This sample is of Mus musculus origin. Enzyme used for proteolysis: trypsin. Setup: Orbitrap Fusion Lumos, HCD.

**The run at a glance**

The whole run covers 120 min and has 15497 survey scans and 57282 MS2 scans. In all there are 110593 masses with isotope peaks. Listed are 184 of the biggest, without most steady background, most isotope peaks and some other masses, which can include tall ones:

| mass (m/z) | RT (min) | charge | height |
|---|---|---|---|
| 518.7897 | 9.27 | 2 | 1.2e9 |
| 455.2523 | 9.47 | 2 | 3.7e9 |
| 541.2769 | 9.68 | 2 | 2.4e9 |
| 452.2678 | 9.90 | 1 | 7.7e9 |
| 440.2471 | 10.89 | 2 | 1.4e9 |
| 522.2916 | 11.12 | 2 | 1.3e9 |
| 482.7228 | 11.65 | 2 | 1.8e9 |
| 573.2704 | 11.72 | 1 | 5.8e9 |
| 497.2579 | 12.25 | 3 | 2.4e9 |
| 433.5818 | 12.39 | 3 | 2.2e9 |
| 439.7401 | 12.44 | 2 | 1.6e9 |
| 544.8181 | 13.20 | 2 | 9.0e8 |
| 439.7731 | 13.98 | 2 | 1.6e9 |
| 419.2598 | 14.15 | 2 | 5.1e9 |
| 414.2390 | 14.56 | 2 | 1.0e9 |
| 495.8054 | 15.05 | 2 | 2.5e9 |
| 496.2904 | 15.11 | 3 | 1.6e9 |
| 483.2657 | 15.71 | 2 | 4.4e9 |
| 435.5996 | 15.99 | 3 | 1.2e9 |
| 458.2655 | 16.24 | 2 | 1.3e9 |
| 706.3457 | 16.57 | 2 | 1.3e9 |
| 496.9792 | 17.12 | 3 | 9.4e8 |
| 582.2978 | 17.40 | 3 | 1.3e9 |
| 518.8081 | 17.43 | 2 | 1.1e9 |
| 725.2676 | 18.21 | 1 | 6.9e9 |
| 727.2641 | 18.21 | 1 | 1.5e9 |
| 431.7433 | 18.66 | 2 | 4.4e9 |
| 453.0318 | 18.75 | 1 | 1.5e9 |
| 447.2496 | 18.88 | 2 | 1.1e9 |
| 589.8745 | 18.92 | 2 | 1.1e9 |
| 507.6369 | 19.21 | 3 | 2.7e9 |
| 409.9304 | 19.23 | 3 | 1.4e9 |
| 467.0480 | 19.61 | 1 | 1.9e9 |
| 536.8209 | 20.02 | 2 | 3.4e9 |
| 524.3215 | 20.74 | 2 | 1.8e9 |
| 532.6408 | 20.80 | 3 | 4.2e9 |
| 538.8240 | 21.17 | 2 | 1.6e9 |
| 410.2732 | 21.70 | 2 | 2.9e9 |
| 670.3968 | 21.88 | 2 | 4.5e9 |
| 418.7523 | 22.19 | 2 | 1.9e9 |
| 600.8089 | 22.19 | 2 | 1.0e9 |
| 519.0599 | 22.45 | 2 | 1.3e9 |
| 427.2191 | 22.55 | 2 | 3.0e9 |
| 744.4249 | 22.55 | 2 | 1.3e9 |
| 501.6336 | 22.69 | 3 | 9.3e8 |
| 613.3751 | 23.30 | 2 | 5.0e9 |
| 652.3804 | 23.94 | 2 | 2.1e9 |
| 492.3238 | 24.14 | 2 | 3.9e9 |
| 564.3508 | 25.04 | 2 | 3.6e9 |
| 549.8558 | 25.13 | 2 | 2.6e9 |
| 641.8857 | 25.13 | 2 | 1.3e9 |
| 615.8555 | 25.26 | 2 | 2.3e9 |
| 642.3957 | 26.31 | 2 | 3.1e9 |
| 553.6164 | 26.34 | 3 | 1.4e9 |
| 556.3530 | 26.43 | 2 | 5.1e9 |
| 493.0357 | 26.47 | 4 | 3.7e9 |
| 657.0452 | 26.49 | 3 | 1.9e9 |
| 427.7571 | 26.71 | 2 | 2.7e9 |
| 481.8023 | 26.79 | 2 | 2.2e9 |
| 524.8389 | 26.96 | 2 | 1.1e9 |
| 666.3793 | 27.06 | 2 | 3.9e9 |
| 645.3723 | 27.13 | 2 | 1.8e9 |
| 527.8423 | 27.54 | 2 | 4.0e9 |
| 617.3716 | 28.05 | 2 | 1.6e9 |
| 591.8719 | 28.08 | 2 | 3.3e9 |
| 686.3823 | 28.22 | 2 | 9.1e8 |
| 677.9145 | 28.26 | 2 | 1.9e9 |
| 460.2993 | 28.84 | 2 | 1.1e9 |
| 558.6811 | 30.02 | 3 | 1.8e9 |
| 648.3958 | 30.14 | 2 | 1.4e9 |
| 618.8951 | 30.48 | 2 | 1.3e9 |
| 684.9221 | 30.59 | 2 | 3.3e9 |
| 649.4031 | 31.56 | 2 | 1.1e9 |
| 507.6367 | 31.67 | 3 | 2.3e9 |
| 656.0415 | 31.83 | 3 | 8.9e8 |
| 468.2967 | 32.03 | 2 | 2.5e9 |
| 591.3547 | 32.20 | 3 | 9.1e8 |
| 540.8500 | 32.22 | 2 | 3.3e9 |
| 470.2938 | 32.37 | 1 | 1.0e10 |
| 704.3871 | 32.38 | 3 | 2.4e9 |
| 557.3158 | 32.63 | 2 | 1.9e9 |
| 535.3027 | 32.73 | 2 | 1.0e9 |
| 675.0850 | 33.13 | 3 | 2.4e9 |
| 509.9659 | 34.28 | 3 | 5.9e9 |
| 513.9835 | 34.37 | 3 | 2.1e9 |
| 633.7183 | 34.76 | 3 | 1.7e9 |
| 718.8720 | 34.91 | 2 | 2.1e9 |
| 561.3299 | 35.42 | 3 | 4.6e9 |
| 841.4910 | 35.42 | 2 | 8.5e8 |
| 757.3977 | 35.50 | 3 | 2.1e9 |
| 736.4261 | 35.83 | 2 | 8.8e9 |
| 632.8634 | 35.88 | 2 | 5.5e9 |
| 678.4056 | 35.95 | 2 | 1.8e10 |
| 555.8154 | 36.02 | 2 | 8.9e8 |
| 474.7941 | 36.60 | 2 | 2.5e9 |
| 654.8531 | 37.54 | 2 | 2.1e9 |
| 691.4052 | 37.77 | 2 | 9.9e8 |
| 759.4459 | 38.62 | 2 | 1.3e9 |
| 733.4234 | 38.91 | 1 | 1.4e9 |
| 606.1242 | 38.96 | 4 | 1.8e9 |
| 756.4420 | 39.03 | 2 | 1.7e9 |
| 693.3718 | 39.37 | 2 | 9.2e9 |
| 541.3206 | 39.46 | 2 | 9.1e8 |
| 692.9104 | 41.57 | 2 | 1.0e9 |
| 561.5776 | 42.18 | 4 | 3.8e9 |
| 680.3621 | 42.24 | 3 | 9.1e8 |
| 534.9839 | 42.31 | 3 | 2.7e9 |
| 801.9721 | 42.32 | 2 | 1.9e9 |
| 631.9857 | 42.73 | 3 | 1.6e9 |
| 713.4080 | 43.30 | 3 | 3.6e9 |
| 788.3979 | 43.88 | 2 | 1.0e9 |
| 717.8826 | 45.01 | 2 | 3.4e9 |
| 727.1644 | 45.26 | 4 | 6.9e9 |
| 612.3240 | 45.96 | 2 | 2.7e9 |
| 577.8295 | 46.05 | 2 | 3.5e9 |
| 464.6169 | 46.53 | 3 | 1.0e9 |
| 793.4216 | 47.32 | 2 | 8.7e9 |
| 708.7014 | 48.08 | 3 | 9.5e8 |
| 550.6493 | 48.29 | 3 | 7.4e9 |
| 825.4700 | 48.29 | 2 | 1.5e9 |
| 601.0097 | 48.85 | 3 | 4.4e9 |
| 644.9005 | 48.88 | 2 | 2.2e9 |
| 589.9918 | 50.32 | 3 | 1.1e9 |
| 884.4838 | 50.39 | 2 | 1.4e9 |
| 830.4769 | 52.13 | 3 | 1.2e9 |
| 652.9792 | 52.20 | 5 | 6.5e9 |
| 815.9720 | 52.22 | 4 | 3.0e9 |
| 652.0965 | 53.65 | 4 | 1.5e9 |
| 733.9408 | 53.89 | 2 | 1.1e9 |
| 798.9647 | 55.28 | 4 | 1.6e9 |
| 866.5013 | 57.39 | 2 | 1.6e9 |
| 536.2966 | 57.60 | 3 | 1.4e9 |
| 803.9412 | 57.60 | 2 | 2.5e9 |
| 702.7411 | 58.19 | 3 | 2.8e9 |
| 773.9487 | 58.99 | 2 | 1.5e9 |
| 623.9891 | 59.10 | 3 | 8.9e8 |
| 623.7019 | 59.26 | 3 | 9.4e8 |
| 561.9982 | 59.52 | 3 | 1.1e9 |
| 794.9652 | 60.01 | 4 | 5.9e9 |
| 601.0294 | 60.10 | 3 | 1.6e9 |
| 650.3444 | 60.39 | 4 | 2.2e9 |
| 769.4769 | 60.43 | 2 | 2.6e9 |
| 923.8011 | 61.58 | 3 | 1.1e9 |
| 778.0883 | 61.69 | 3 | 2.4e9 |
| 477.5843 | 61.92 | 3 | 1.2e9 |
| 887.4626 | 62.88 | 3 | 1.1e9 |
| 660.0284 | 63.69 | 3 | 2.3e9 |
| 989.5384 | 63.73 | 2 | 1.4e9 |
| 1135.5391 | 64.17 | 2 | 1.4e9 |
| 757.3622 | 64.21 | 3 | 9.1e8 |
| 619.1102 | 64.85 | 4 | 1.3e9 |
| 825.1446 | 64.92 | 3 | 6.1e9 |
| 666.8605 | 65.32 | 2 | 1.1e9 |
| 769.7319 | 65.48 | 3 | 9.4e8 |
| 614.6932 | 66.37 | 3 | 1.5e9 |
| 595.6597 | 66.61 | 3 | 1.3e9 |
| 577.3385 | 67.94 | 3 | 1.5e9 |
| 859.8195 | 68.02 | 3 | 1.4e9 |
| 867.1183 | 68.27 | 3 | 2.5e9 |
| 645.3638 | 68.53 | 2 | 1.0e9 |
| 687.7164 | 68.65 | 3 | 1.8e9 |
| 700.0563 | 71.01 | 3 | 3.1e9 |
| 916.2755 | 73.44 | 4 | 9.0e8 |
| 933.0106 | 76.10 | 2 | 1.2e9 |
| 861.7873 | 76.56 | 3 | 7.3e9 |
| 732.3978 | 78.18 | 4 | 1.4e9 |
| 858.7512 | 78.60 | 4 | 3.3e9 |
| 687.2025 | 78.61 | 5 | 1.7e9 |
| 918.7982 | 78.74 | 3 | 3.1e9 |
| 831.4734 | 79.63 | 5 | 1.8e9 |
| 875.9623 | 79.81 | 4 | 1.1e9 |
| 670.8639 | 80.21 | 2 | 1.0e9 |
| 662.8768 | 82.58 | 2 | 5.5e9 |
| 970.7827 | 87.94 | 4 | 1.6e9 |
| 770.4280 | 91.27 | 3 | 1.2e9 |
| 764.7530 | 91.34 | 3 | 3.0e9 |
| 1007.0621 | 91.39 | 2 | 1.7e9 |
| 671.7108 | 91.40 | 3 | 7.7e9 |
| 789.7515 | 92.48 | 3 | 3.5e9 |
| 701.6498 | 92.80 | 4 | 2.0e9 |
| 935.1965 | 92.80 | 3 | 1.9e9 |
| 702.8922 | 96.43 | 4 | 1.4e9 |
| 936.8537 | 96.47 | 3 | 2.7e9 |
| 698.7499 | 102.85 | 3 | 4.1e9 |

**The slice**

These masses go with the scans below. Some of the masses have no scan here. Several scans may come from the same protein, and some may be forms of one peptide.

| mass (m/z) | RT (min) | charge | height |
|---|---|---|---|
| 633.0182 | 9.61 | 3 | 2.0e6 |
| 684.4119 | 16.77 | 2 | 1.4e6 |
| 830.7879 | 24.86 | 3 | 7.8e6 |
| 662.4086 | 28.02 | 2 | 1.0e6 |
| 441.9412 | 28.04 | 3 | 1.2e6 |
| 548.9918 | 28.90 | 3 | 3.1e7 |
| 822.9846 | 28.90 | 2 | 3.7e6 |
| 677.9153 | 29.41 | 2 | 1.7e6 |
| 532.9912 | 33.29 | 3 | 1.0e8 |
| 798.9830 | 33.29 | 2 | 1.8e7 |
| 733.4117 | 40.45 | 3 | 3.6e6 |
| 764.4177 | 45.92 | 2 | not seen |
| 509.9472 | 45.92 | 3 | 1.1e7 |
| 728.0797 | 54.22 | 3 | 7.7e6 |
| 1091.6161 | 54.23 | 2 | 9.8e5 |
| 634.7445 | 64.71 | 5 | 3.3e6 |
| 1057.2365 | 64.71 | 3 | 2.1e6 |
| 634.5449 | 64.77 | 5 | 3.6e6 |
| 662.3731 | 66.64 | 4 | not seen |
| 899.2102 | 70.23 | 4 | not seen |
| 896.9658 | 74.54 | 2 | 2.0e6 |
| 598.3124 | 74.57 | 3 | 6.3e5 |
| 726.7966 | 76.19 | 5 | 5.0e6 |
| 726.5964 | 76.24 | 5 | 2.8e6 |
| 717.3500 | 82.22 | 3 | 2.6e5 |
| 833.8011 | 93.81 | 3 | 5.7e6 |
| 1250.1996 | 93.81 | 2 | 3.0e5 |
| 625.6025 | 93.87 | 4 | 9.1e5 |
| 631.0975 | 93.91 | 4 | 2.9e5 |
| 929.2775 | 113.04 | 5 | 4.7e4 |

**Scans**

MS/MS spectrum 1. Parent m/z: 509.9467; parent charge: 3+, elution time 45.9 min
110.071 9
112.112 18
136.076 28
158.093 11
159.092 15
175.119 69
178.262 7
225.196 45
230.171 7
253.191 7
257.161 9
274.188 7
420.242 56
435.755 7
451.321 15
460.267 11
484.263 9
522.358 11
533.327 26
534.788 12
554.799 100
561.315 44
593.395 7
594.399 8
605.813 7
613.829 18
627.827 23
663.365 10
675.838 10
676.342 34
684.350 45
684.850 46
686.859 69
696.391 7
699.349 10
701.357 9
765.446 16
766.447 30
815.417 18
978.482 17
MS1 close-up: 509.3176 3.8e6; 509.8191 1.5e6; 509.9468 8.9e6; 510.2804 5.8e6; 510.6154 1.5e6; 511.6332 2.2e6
Peak annotations:
136.076  Y immonium
158.093  y1-NH3+
159.092  W immonium
175.119  y1+
257.161  y2-NH3+
274.188  y2+
420.242  b1+
460.267  y3+
484.263  b5++
533.327  b2+
534.788  b6++
554.799  y8++
561.315  y4+
627.827  b7++
676.342  y5+
696.391  b3+
815.417  y6-NH3+
978.482  y7-NH3+
Proposed sequence: (tmtpro)-DLYRDTWVR
Chance of being right: 0.99
Next best: none close
Protein: Mitochondrial fission process protein 1 (Mtfp1, Q9CRB8)

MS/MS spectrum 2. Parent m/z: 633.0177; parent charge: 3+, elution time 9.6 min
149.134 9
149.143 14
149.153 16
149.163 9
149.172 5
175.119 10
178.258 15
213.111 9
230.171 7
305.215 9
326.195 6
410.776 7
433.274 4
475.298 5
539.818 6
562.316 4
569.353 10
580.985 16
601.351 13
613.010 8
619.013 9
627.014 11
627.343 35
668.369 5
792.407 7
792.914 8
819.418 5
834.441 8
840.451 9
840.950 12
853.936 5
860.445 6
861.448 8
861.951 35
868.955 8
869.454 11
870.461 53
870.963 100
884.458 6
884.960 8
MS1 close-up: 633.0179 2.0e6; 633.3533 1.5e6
Peak annotations:
175.119  y1+
305.215  cleaved tag
410.776  y4++
433.274  b1+
475.298  y5++
539.818  y6++
562.316  b2+
627.014  precursor-H2O+++
627.343  precursor-NH3+++
668.369  y8++
819.418  b4+
Proposed sequence: (tmtpro)-QEQEEEGRK(tmtpro)R
Chance of being right: 0.99
Next best: none close
Protein: Cytosolic acyl coenzyme A thioester hydrolase (Acot7, Q91V12)

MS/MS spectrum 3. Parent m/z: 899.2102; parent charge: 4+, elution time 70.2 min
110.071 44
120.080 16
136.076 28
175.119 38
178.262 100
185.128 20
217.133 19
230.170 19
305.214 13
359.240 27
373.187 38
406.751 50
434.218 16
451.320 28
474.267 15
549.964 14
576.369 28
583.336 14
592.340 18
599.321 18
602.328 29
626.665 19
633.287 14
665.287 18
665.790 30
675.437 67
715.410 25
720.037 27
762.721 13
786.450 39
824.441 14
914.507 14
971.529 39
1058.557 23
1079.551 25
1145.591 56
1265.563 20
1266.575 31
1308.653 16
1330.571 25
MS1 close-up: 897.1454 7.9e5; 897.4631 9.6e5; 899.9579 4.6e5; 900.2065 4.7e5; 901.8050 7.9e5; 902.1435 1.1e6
Peak annotations:
110.071  H immonium
120.080  F immonium
136.076  Y immonium
175.119  y1+
185.128  internal-AI
305.214  cleaved tag
359.240  y3+
406.751  b5++
474.267  y4+
549.964  b13+++
576.369  b3+
583.336  b9-H2O++
592.340  b9++
602.328  y5+
675.437  b4+
715.410  y6+
720.037  b17+++
762.721  b18+++
786.450  y7+
824.441  b13++
914.507  y8+
971.529  y9+
1058.557  y10+
1079.551  b17++
1145.591  y11+
1308.653  y12+
Proposed sequence: (tmtpro)-ASLVHVGSQPHTEFTFDQYSSGQAIQDAIR
Chance of being right: 0.99
Next best: none close
Protein: von Willebrand factor A domain-containing protein 1 (Vwa1, Q8R2Z5)

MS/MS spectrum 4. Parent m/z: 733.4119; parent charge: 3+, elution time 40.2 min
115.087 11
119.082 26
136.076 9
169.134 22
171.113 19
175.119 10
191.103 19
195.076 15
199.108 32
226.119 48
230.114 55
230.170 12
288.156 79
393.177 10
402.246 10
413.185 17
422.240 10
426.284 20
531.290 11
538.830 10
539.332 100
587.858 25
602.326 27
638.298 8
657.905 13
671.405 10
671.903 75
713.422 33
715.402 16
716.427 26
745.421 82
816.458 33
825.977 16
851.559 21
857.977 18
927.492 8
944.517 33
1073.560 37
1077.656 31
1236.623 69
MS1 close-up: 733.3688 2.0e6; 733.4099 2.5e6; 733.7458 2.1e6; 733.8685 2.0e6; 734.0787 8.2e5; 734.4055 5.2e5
Peak annotations:
171.113  internal-PT-CO
191.103  y2+
199.108  internal-PT
226.119  internal-PQ
288.156  y3+
413.185  internal-PPAM(ox)
422.240  internal-PQPV
426.284  b3++
539.332  b5++
587.858  b6++
638.298  internal-PPAM(ox)PQ
671.903  b8++
716.427  internal-GK(tmtpro)PE
745.421  b9++
851.559  b3+
857.977  b11++
1077.656  b5+
Proposed sequence: (tmtpro)-GGK(tmtpro)PEPPAM(ox)PQPVPTA
Chance of being right: 0.99
Next best: none close
Protein: Small ribosomal subunit protein uS3 (Rps3, P62908)

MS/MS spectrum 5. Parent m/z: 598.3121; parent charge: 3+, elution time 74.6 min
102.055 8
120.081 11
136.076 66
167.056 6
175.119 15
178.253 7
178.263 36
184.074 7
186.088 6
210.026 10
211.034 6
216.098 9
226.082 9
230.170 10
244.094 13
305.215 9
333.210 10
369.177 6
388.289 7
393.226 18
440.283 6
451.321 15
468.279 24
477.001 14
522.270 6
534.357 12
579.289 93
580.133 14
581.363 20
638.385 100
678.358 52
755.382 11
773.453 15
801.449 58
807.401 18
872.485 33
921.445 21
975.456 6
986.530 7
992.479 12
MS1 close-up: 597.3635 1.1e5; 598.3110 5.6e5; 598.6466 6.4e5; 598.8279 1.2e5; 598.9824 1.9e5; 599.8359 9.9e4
Peak annotations:
102.055  E immonium
120.081  F immonium
136.076  Y immonium
175.119  y1+
186.088  internal-AN
216.098  internal-NE-CO
226.082  internal-NE-H2O
244.094  internal-NE
305.215  cleaved tag
393.226  y3+
440.283  a1+
468.279  b1+
522.270  y4+
579.289  y5+
581.363  b2+
638.385  b3+
678.358  y6+
773.453  a4+
801.449  b4+
807.401  y7+
872.485  b5+
921.445  y8+
975.456  y9-NH3+
986.530  b6+
992.479  y9+
Proposed sequence: (tmtpro)-YLGYANEVGEAFR
Chance of being right: 0.99
Next best: none close
Protein: Mitochondrial fission process protein 1 (Mtfp1, Q9CRB8)

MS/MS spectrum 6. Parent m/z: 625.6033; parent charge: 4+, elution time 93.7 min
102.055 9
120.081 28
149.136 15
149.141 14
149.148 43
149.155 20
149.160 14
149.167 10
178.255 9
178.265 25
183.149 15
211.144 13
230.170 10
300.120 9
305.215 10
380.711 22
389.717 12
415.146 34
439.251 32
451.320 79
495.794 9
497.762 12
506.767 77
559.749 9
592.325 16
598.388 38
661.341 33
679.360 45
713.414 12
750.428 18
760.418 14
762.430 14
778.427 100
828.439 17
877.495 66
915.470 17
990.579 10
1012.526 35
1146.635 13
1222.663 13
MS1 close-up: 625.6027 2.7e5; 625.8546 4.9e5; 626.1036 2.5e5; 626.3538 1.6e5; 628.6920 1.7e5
Peak annotations:
102.055  E immonium
120.081  F immonium
183.149  internal-IP-CO
211.144  internal-IP
300.120  internal-PSD
305.215  cleaved tag
415.146  internal-PSDD
451.320  y1+
497.762  y6-H2O++
506.767  y6++
592.325  b3+
598.388  y2+
661.341  b4-H2O+
679.360  b4+
713.414  y3+
750.428  a5+
760.418  b5-H2O+
778.427  b5+
828.439  y4+
877.495  b6+
915.470  y5+
990.579  b7+
1012.526  y6+
1146.635  b9-H2O+
1222.663  y8+
Proposed sequence: (tmtpro)-TGESVVLSSIPLPSDDFK(tmtpro)
Chance of being right: 0.99
Next best: none close
Protein: Palmdelphin (Palmd, Q9JHU2)

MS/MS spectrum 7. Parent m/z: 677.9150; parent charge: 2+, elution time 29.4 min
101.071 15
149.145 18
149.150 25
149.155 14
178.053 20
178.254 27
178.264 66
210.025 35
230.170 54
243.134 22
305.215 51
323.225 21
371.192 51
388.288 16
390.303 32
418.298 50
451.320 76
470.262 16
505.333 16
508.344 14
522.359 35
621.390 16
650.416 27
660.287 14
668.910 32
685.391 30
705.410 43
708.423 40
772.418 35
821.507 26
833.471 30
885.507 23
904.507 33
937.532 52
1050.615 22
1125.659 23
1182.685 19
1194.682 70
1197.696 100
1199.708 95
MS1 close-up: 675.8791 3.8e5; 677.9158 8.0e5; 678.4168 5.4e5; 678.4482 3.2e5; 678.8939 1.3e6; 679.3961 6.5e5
Peak annotations:
101.071  Q immonium
305.215  cleaved tag
390.303  a1+
418.298  b1+
451.320  y1+
505.333  b2+
522.359  y2+
650.416  y3+
668.910  precursor-H2O++
705.410  b4+
833.471  b5+
904.507  b6+
937.532  y6+
Proposed sequence: (tmtpro)-LSAEQAK(tmtpro)
Chance of being right: 0.99
Next best: none close
Protein: Protein C10 (Grcc10, O35127) (or a close relative)

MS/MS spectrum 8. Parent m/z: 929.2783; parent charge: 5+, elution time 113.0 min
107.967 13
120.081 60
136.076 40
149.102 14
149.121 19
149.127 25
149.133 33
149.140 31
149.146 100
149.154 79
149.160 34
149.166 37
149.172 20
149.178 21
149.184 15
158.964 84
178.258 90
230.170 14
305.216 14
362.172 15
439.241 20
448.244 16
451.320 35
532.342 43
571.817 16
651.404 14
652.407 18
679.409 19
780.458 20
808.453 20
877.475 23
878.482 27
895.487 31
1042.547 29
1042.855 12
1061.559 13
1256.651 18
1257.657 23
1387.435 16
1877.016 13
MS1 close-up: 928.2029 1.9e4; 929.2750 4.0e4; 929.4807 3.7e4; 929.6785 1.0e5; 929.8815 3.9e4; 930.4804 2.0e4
Peak annotations:
120.081  F immonium
136.076  Y immonium
305.216  cleaved tag
362.172  internal-FVD
451.320  y1+
532.342  b2+
651.404  y3+
679.409  b3+
780.458  a4+
808.453  b4+
877.475  b5-H2O+
895.487  b5+
1042.547  b6+
1256.651  b8+
1257.657  b8+ 13C
Proposed sequence: (tmtpro)-NIFESFVDYVAVEQLDGDNK(tmtpro)YDAGEHGLQEAEK(tmtpro)
Chance of being right: 0.90
Next best: none close
Protein: Ubiquitin carboxyl-terminal hydrolase 7 (Usp7, Q6A4J8)

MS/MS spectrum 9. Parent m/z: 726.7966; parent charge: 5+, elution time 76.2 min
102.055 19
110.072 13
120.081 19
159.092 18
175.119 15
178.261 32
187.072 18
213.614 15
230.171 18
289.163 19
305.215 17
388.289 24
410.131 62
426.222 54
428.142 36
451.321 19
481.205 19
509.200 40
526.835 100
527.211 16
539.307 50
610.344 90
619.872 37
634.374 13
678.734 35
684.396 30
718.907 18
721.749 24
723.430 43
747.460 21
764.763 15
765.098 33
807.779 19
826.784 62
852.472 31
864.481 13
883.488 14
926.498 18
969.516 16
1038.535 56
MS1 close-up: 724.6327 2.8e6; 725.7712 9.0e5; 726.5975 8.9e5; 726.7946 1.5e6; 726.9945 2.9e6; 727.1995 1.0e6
Peak annotations:
102.055  E immonium
110.072  H immonium
120.081  F immonium
159.092  W immonium
175.119  y1+
187.072  internal-EG
213.614  y3++
289.163  y2+
305.215  cleaved tag
426.222  y3+
526.835  b4++
539.307  y4+
610.344  y5+
619.872  b5++
678.734  b9+++
684.396  b6++
718.907  b7-H2O++
721.749  b10+++
723.430  y6+
764.763  b11+++
765.098  b11+++ 13C
807.779  b12+++
826.784  b13+++
852.472  y7+
864.481  b14+++
883.488  b15+++
926.498  b16+++
969.516  b17+++
1038.535  y9+
Proposed sequence: (tmtpro)-SK(tmtpro)LDWESFK(tmtpro)EEEGIGEELAIHNR as its M+1 isotope
Chance of being right: 0.99
Next best: none close
Protein: Craniofacial development protein 1 (Cfdp1, O88271)

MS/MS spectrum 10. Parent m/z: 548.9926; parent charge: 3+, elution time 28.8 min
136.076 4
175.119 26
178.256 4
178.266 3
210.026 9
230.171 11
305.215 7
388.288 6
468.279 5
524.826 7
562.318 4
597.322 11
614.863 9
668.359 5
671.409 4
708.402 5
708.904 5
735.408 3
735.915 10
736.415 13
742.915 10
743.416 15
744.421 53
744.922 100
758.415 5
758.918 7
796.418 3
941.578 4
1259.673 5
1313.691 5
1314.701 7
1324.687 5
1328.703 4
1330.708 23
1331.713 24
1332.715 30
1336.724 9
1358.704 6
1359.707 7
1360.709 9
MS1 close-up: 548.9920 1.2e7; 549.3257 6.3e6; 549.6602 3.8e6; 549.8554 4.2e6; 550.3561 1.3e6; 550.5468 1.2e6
Peak annotations:
136.076  Y immonium
175.119  y1+
305.215  cleaved tag
468.279  b1+
524.826  y6++
597.322  b2+
614.863  b5++
668.359  b3+
671.409  b6++
796.418  b4+
Proposed sequence: (tmtpro)-YEAQK(tmtpro)LER
Chance of being right: 0.99
Next best: none close
Protein: Cytosolic acyl coenzyme A thioester hydrolase (Acot7, Q91V12)

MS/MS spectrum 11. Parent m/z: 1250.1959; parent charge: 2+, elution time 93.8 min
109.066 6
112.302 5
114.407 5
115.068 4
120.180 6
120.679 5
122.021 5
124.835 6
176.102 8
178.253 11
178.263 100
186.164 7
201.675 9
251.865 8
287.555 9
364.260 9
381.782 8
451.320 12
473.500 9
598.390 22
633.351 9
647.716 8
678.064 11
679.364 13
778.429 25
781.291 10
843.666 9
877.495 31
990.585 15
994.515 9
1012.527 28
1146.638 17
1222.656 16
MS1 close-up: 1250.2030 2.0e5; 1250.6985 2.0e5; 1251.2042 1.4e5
Same neutral mass as scan 6, in a different charge state and at about the same time. The peaks in common include scan 6's b4+, b5+, b6+, b7+, y1+, y2+, y6+ and y8+.
Peak annotations:
451.320  y1+
598.390  y2+
679.364  b4+
778.429  b5+
877.495  b6+
990.585  b7+
994.515  y6-H2O+
1012.527  y6+
1146.638  b9-H2O+
1222.656  y8+
Proposed sequence: (tmtpro)-TGESVVLSSIPLPSDDFK(tmtpro)
Chance of being right: 0.90
Next best: none close
Protein: Palmdelphin (Palmd, Q9JHU2)

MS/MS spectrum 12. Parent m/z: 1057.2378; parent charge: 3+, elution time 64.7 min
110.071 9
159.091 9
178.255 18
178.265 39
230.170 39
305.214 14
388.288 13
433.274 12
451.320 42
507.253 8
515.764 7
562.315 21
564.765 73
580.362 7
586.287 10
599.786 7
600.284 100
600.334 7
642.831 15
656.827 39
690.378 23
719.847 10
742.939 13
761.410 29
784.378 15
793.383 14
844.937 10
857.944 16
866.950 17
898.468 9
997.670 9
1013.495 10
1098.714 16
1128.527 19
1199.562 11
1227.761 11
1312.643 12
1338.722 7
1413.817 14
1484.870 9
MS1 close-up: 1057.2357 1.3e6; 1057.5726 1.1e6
Peak annotations:
110.071  H immonium
159.091  W immonium
305.214  cleaved tag
433.274  b1+
451.320  y1+
507.253  b6++
562.315  b2+
564.765  b7++
600.284  b8++
656.827  b9++
690.378  b3+
742.939  y7++
761.410  b4+
784.378  b11-H2O++
793.383  b11++
898.468  b5+
997.670  y3+
1013.495  b6+
1098.714  y4+
1128.527  b7+
1199.562  b8+
1227.761  y5+
1312.643  b9+
1484.870  y7+
Proposed sequence: (tmtpro)-QEQAHDDAIWSVAWETNK(tmtpro)K(tmtpro) as its M+1 isotope
Chance of being right: 0.99
Next best: none close
Protein: Superkiller complex protein 8 (Skic8, Q9ERF3)

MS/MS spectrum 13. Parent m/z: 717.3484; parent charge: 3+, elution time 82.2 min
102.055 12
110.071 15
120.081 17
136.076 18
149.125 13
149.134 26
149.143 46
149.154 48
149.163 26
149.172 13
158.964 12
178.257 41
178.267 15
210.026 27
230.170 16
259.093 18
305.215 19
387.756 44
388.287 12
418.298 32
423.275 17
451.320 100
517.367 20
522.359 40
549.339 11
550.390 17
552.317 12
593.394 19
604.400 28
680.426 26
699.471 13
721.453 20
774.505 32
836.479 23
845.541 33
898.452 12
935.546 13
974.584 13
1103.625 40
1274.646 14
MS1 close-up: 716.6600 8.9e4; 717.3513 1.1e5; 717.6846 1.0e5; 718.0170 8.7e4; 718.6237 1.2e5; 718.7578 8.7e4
Peak annotations: nothing assigned
Proposed sequence: no confident match

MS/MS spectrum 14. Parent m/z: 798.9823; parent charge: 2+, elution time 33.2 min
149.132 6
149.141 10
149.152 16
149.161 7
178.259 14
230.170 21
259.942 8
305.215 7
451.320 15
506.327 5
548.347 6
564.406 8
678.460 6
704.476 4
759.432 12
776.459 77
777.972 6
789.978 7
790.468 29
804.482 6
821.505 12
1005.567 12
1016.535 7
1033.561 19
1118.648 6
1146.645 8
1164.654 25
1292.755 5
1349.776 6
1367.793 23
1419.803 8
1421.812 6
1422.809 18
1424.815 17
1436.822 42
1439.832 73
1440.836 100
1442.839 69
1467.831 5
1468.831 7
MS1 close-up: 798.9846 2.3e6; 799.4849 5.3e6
Peak annotations:
305.215  cleaved tag
451.320  y1+
548.347  b2+
564.406  y2+
759.432  b4-NH3+
776.459  b4+
789.978  precursor-H2O++
790.468  precursor-NH3++
804.482  y4-NH3+
821.505  y4+
1005.567  a6+
1016.535  b6-NH3+
1033.561  b6+
1118.648  a7+
1146.645  b7+
Proposed sequence: (tmtpro)-SRLDQELK(tmtpro)
Chance of being right: 0.99
Next best: none close
Protein: Small ribosomal subunit protein uS4 (Rps9, Q6ZWN5)

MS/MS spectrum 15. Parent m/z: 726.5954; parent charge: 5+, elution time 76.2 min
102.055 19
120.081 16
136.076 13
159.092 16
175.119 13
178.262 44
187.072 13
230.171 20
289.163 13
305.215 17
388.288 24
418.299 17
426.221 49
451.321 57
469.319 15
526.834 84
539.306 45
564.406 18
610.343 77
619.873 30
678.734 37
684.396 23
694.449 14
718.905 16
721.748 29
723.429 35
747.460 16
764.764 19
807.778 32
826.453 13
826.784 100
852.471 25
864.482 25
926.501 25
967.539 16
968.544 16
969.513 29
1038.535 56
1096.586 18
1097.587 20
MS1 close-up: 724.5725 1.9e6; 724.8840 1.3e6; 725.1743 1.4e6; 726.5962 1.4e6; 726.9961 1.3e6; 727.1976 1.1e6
Peak annotations:
102.055  E immonium
120.081  F immonium
159.092  W immonium
175.119  y1+
187.072  internal-EG
289.163  y2+
305.215  cleaved tag
426.221  y3+
469.319  b3++
526.834  b4++
539.306  y4+
610.343  y5+
619.873  b5++
678.734  b9+++
684.396  b6++
718.905  b7-H2O++
721.748  b10+++
723.429  y6+
764.764  b11+++
807.778  b12+++
826.784  b13+++
852.471  y7+
864.482  b14+++
926.501  b16+++
969.513  b17+++
1038.535  y9+
Proposed sequence: (tmtpro)-SK(tmtpro)LDWESFK(tmtpro)EEEGIGEELAIHNR
Chance of being right: 0.99
Next best: none close
Protein: Craniofacial development protein 1 (Cfdp1, O88271)

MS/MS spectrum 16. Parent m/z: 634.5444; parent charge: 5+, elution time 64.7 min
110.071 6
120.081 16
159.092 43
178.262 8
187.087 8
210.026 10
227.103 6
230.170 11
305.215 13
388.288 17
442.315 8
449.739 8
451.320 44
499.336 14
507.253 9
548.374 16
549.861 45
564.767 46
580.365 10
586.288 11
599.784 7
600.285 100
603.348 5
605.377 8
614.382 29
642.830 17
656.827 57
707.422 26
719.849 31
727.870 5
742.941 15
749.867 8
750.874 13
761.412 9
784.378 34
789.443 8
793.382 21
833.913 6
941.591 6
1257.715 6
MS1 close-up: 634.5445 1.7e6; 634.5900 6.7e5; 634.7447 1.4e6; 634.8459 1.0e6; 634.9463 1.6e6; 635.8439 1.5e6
Peak annotations:
110.071  H immonium
159.092  W immonium
305.215  cleaved tag
442.315  y2++
449.739  b5++
451.320  y1+
499.336  y3++
507.253  b6++
549.861  y4++
564.767  b7++
600.285  b8++
605.377  y5-H2O++
614.382  y5++
656.827  b9++
707.422  y6++
742.941  y7++
749.867  b10++
761.412  b4+
784.378  b11-H2O++
793.382  b11++
833.913  b12-H2O++
Proposed sequence: (tmtpro)-QEQAHDDAIWSVAWETNK(tmtpro)K(tmtpro)
Chance of being right: 0.99
Next best: none close
Protein: Superkiller complex protein 8 (Skic8, Q9ERF3)

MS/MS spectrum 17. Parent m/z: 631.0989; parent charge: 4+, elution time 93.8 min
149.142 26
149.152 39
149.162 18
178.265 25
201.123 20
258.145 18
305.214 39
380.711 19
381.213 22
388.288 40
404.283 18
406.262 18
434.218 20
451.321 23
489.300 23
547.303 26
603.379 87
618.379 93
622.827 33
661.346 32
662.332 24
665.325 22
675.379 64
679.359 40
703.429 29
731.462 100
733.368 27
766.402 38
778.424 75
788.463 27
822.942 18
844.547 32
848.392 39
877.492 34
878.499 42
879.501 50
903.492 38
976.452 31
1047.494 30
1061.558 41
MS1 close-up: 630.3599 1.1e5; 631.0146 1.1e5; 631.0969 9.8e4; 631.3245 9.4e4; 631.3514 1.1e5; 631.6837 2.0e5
Peak annotations:
305.214  cleaved tag
406.262  b1+
451.321  y1+
622.827  y8++
661.346  b4-H2O+
679.359  b4+
766.402  y11++
778.424  b5+
822.942  y12++
877.492  b6+
Proposed sequence: (tmtpro)-TGESVVLSSIPLPSDDFK(tmtpro) with a sodium ion in place of a proton (+21.982 Da) (unlocalised)
Chance of being right: 0.40
Next best: none close
Protein: Palmdelphin (Palmd, Q9JHU2), if the peptide is right

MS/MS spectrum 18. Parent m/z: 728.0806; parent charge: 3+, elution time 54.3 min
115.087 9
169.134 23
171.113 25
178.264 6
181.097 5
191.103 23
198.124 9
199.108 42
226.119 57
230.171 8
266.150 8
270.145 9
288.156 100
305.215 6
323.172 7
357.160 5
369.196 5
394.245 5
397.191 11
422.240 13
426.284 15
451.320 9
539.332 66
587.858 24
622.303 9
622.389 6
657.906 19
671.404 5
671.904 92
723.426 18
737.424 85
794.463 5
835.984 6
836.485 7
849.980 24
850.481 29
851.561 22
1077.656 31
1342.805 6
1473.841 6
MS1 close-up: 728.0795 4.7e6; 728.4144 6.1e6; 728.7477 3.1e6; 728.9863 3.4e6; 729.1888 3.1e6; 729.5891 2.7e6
Compared with scan 4, the neutral mass is about 15.99 Da lighter. The peaks in common include that scan's b3+, b3++, b5+, b5++, b6++, b8++, y2+ and y3+. Moved by the same mass, divided by the ion's charge: that scan's b9++ to 737.424, b11++ to 849.980.
Peak annotations:
171.113  internal-PT-CO
181.097  internal-PT-H2O
191.103  y2+
198.124  internal-PQ-CO
199.108  internal-PT
226.119  internal-PQ
266.150  internal-PPA
270.145  y3-H2O+
288.156  y3+
305.215  cleaved tag
323.172  internal-PQP
357.160  internal-MPQ
397.191  internal-PPAM
422.240  internal-PQPV
426.284  b3++
539.332  b5++
587.858  b6++
622.303  internal-PPAMPQ
671.904  b8++
737.424  b9++
849.980  b11++
850.481  b11++ 13C
851.561  b3+
1077.656  b5+
1342.805  b8+
1473.841  b9+
Proposed sequence: (tmtpro)-GGK(tmtpro)PEPPAMPQPVPTA
Chance of being right: 0.99
Next best: none close
Protein: Small ribosomal subunit protein uS3 (Rps3, P62908)

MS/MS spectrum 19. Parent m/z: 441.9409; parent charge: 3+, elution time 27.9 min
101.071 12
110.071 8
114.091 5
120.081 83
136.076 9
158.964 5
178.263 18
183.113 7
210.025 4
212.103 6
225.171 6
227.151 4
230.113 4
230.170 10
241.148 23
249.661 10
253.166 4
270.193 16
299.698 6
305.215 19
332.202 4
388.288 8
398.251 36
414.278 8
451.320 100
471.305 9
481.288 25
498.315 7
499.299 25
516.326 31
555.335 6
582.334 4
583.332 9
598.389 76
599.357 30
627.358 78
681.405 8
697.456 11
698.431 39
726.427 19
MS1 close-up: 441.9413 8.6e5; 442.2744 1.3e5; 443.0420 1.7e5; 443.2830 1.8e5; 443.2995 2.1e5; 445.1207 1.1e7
Peak annotations:
101.071  Q immonium
120.081  F immonium
212.103  internal-QT-H2O
230.113  internal-QT
241.148  b4-H2O++
253.166  b2-NH3+
270.193  b2+
299.698  y2++
305.215  cleaved tag
398.251  b3+
451.320  y1+
471.305  a4+
481.288  b4-H2O+
499.299  b4+
598.389  y2+
627.358  b5+
697.456  y3+
698.431  a6+
726.427  b6+
Proposed sequence: RLQTQVFK(tmtpro)
Chance of being right: 0.99
Next best: none close
Protein: Small ribosomal subunit protein uS4 (Rps9, Q6ZWN5)

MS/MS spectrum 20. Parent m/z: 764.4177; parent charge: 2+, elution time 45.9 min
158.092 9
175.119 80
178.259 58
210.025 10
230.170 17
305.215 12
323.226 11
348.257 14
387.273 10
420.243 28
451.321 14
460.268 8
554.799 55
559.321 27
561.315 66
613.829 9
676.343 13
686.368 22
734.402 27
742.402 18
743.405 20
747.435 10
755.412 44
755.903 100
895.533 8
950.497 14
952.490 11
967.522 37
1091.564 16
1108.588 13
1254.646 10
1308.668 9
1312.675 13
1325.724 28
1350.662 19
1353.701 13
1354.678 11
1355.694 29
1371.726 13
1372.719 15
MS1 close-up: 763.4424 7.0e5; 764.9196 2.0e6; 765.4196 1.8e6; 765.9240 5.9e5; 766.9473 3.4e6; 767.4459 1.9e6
The same neutral mass as scan 1, at another charge and at about the same time. Shared peaks include that scan's b1+, y1+, y3+, y4+, y5+ and y8++.
Peak annotations:
158.092  y1-NH3+
175.119  y1+
305.215  cleaved tag
420.243  b1+
460.268  y3+
554.799  y8++
561.315  y4+
676.343  y5+
755.412  precursor-H2O++
755.903  precursor-NH3++
950.497  b5-NH3+
967.522  b5+
1091.564  y8-NH3+
1108.588  y8+
1254.646  b7+
Proposed sequence: (tmtpro)-DLYRDTWVR
Chance of being right: 0.99
Next best: none close
Protein: Mitochondrial fission process protein 1 (Mtfp1, Q9CRB8)

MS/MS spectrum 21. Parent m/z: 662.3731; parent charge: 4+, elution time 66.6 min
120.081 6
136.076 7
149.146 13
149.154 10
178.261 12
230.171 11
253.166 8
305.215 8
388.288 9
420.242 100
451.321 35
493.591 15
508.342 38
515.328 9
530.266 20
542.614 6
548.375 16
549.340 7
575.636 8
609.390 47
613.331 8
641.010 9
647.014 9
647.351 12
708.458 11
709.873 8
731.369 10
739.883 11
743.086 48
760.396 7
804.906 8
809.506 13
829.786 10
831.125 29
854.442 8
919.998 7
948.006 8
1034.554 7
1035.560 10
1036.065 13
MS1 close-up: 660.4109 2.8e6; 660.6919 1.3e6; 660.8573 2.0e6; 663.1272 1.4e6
Peak annotations:
120.081  F immonium
136.076  Y immonium
305.215  cleaved tag
420.242  b1+
451.321  y1+
493.591  b9+++
508.342  y2+
542.614  b10+++
575.636  b11+++
609.390  y3+
613.331  b12+++
647.014  b13+++
647.351  b13+++ 13C
708.458  y4+
731.369  b9-NH3++
739.883  b9++
743.086  y16+++
804.906  b10-NH3++
809.506  y5+
854.442  b11-NH3++
Proposed sequence: (tmtpro)-DIRPEYREDFVLTVTGK(tmtpro)
Chance of being right: 0.99
Next best: none close
Protein: Nuclear factor 1 A-type (Nfia, Q02780)

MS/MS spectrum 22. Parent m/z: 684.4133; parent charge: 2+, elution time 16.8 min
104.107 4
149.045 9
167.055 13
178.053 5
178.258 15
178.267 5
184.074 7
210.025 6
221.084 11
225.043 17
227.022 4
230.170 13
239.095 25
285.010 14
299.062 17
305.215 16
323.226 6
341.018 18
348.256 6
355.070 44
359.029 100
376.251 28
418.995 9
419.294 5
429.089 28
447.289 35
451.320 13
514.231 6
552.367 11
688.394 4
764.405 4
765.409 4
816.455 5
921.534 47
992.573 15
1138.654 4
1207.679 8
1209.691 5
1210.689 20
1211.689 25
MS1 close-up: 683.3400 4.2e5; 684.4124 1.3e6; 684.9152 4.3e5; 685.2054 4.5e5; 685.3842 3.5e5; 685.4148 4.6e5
Peak annotations:
305.215  cleaved tag
348.256  a1+
376.251  b1+
419.294  a2+
447.289  b2+
451.320  y1+
552.367  y2+
688.394  b5+
816.455  b6+
921.534  y6+
992.573  y7+
Proposed sequence: (tmtpro)-AAPGSQTK(tmtpro)
Chance of being right: 0.99
Next best: none close
Protein: Craniofacial development protein 1 (Cfdp1, O88271)

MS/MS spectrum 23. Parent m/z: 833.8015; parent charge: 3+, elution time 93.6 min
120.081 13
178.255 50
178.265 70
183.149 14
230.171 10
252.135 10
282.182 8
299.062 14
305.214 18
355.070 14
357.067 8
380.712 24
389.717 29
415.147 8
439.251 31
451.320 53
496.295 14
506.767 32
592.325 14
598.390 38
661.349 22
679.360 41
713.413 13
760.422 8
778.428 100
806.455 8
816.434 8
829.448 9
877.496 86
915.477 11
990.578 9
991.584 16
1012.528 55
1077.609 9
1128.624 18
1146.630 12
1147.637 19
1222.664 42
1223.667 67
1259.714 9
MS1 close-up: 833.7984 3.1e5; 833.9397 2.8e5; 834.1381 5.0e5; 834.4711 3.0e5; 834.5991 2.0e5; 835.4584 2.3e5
The same neutral mass as scan 6, in a different charge state and at about the same time. The peaks in common include that scan's b7+, y1+, y2+, y3+, y5+, y6+, y6++ and y8+.
Peak annotations:
120.081  F immonium
305.214  cleaved tag
415.147  internal-PSDD
451.320  y1+
506.767  y6++
592.325  b3+
598.390  y2+
661.349  b4-H2O+
679.360  b4+
713.413  y3+
760.422  b5-H2O+
778.428  b5+
877.496  b6+
915.477  y5+
990.578  b7+
1012.528  y6+
1077.609  b8+
1146.630  b9-H2O+
1222.664  y8+
1259.714  b10-H2O+
Proposed sequence: (tmtpro)-TGESVVLSSIPLPSDDFK(tmtpro)
Chance of being right: 0.99
Next best: none close
Protein: Palmdelphin (Palmd, Q9JHU2)

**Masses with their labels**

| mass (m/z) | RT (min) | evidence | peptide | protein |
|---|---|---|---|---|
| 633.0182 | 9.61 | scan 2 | (tmtpro)-QEQEEEGRK(tmtpro)R | Acot7 |
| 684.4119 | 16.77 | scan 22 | (tmtpro)-AAPGSQTK(tmtpro) | Cfdp1 |
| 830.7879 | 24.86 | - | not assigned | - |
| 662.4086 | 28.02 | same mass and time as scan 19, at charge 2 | RLQTQVFK(tmtpro) | Rps9 |
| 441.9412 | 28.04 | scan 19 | RLQTQVFK(tmtpro) | Rps9 |
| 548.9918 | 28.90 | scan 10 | (tmtpro)-YEAQK(tmtpro)LER | Acot7 |
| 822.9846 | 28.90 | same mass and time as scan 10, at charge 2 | (tmtpro)-YEAQK(tmtpro)LER | Acot7 |
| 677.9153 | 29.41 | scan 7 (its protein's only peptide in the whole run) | (tmtpro)-LSAEQAK(tmtpro) | Grcc10 (or a close relative) (rests on one peptide) |
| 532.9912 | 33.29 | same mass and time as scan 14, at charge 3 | (tmtpro)-SRLDQELK(tmtpro) | Rps9 |
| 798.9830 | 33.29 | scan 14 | (tmtpro)-SRLDQELK(tmtpro) | Rps9 |
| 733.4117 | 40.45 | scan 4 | (tmtpro)-GGK(tmtpro)PEPPAM(ox)PQPVPTA | Rps3 |
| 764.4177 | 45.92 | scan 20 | (tmtpro)-DLYRDTWVR | Mtfp1 |
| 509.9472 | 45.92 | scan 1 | (tmtpro)-DLYRDTWVR | Mtfp1 |
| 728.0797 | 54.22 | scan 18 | (tmtpro)-GGK(tmtpro)PEPPAMPQPVPTA | Rps3 |
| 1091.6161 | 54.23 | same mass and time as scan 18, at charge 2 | (tmtpro)-GGK(tmtpro)PEPPAMPQPVPTA | Rps3 |
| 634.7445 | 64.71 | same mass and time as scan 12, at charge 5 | (tmtpro)-QEQAHDDAIWSVAWETNK(tmtpro)K(tmtpro) as its M+1 isotope | Skic8 |
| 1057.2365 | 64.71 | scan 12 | (tmtpro)-QEQAHDDAIWSVAWETNK(tmtpro)K(tmtpro) as its M+1 isotope | Skic8 |
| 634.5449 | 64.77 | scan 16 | (tmtpro)-QEQAHDDAIWSVAWETNK(tmtpro)K(tmtpro) | Skic8 |
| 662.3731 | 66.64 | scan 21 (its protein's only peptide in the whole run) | (tmtpro)-DIRPEYREDFVLTVTGK(tmtpro) | Nfia (rests on one peptide) |
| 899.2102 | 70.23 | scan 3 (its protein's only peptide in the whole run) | (tmtpro)-ASLVHVGSQPHTEFTFDQYSSGQAIQDAIR | Vwa1 (rests on one peptide) |
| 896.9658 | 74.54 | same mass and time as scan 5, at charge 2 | (tmtpro)-YLGYANEVGEAFR | Mtfp1 |
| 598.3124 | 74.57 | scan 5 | (tmtpro)-YLGYANEVGEAFR | Mtfp1 |
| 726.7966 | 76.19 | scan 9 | (tmtpro)-SK(tmtpro)LDWESFK(tmtpro)EEEGIGEELAIHNR as its M+1 isotope | Cfdp1 |
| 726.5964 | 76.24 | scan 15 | (tmtpro)-SK(tmtpro)LDWESFK(tmtpro)EEEGIGEELAIHNR | Cfdp1 |
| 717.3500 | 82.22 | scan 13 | not assigned | - |
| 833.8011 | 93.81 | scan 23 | (tmtpro)-TGESVVLSSIPLPSDDFK(tmtpro) | Palmd |
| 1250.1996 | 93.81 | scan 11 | (tmtpro)-TGESVVLSSIPLPSDDFK(tmtpro) | Palmd |
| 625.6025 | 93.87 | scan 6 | (tmtpro)-TGESVVLSSIPLPSDDFK(tmtpro) | Palmd |
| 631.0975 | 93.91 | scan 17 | (tmtpro)-TGESVVLSSIPLPSDDFK(tmtpro) and a sodium ion in place of a proton (+21.982 Da), position not fixed by the fragments (only a guess) | Palmd, if the peptide is right |
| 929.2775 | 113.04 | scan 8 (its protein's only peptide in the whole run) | (tmtpro)-NIFESFVDYVAVEQLDGDNK(tmtpro)YDAGEHGLQEAEK(tmtpro) | Usp7 (rests on one peptide) |

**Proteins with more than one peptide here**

- Scans 1, 5 and 20: 2 peptides of Mitochondrial fission process protein 1 (Mtfp1, Q9CRB8). These scans cover residues 12-33 of its 166 residues.
- Scans 2 and 10: 2 peptides of Cytosolic acyl coenzyme A thioester hydrolase (Acot7, Q91V12). These scans cover residues 185-202 of its 381 residues.
- Scans 9, 15 and 22: 2 peptides of Craniofacial development protein 1 (Cfdp1, O88271). These scans cover residues 123-130 and 240-262 of its 295 residues.
- Scans 14 and 19: 2 peptides of Small ribosomal subunit protein uS4 (Rps9, Q6ZWN5). These scans cover residues 23-30 and 109-116 of its 194 residues.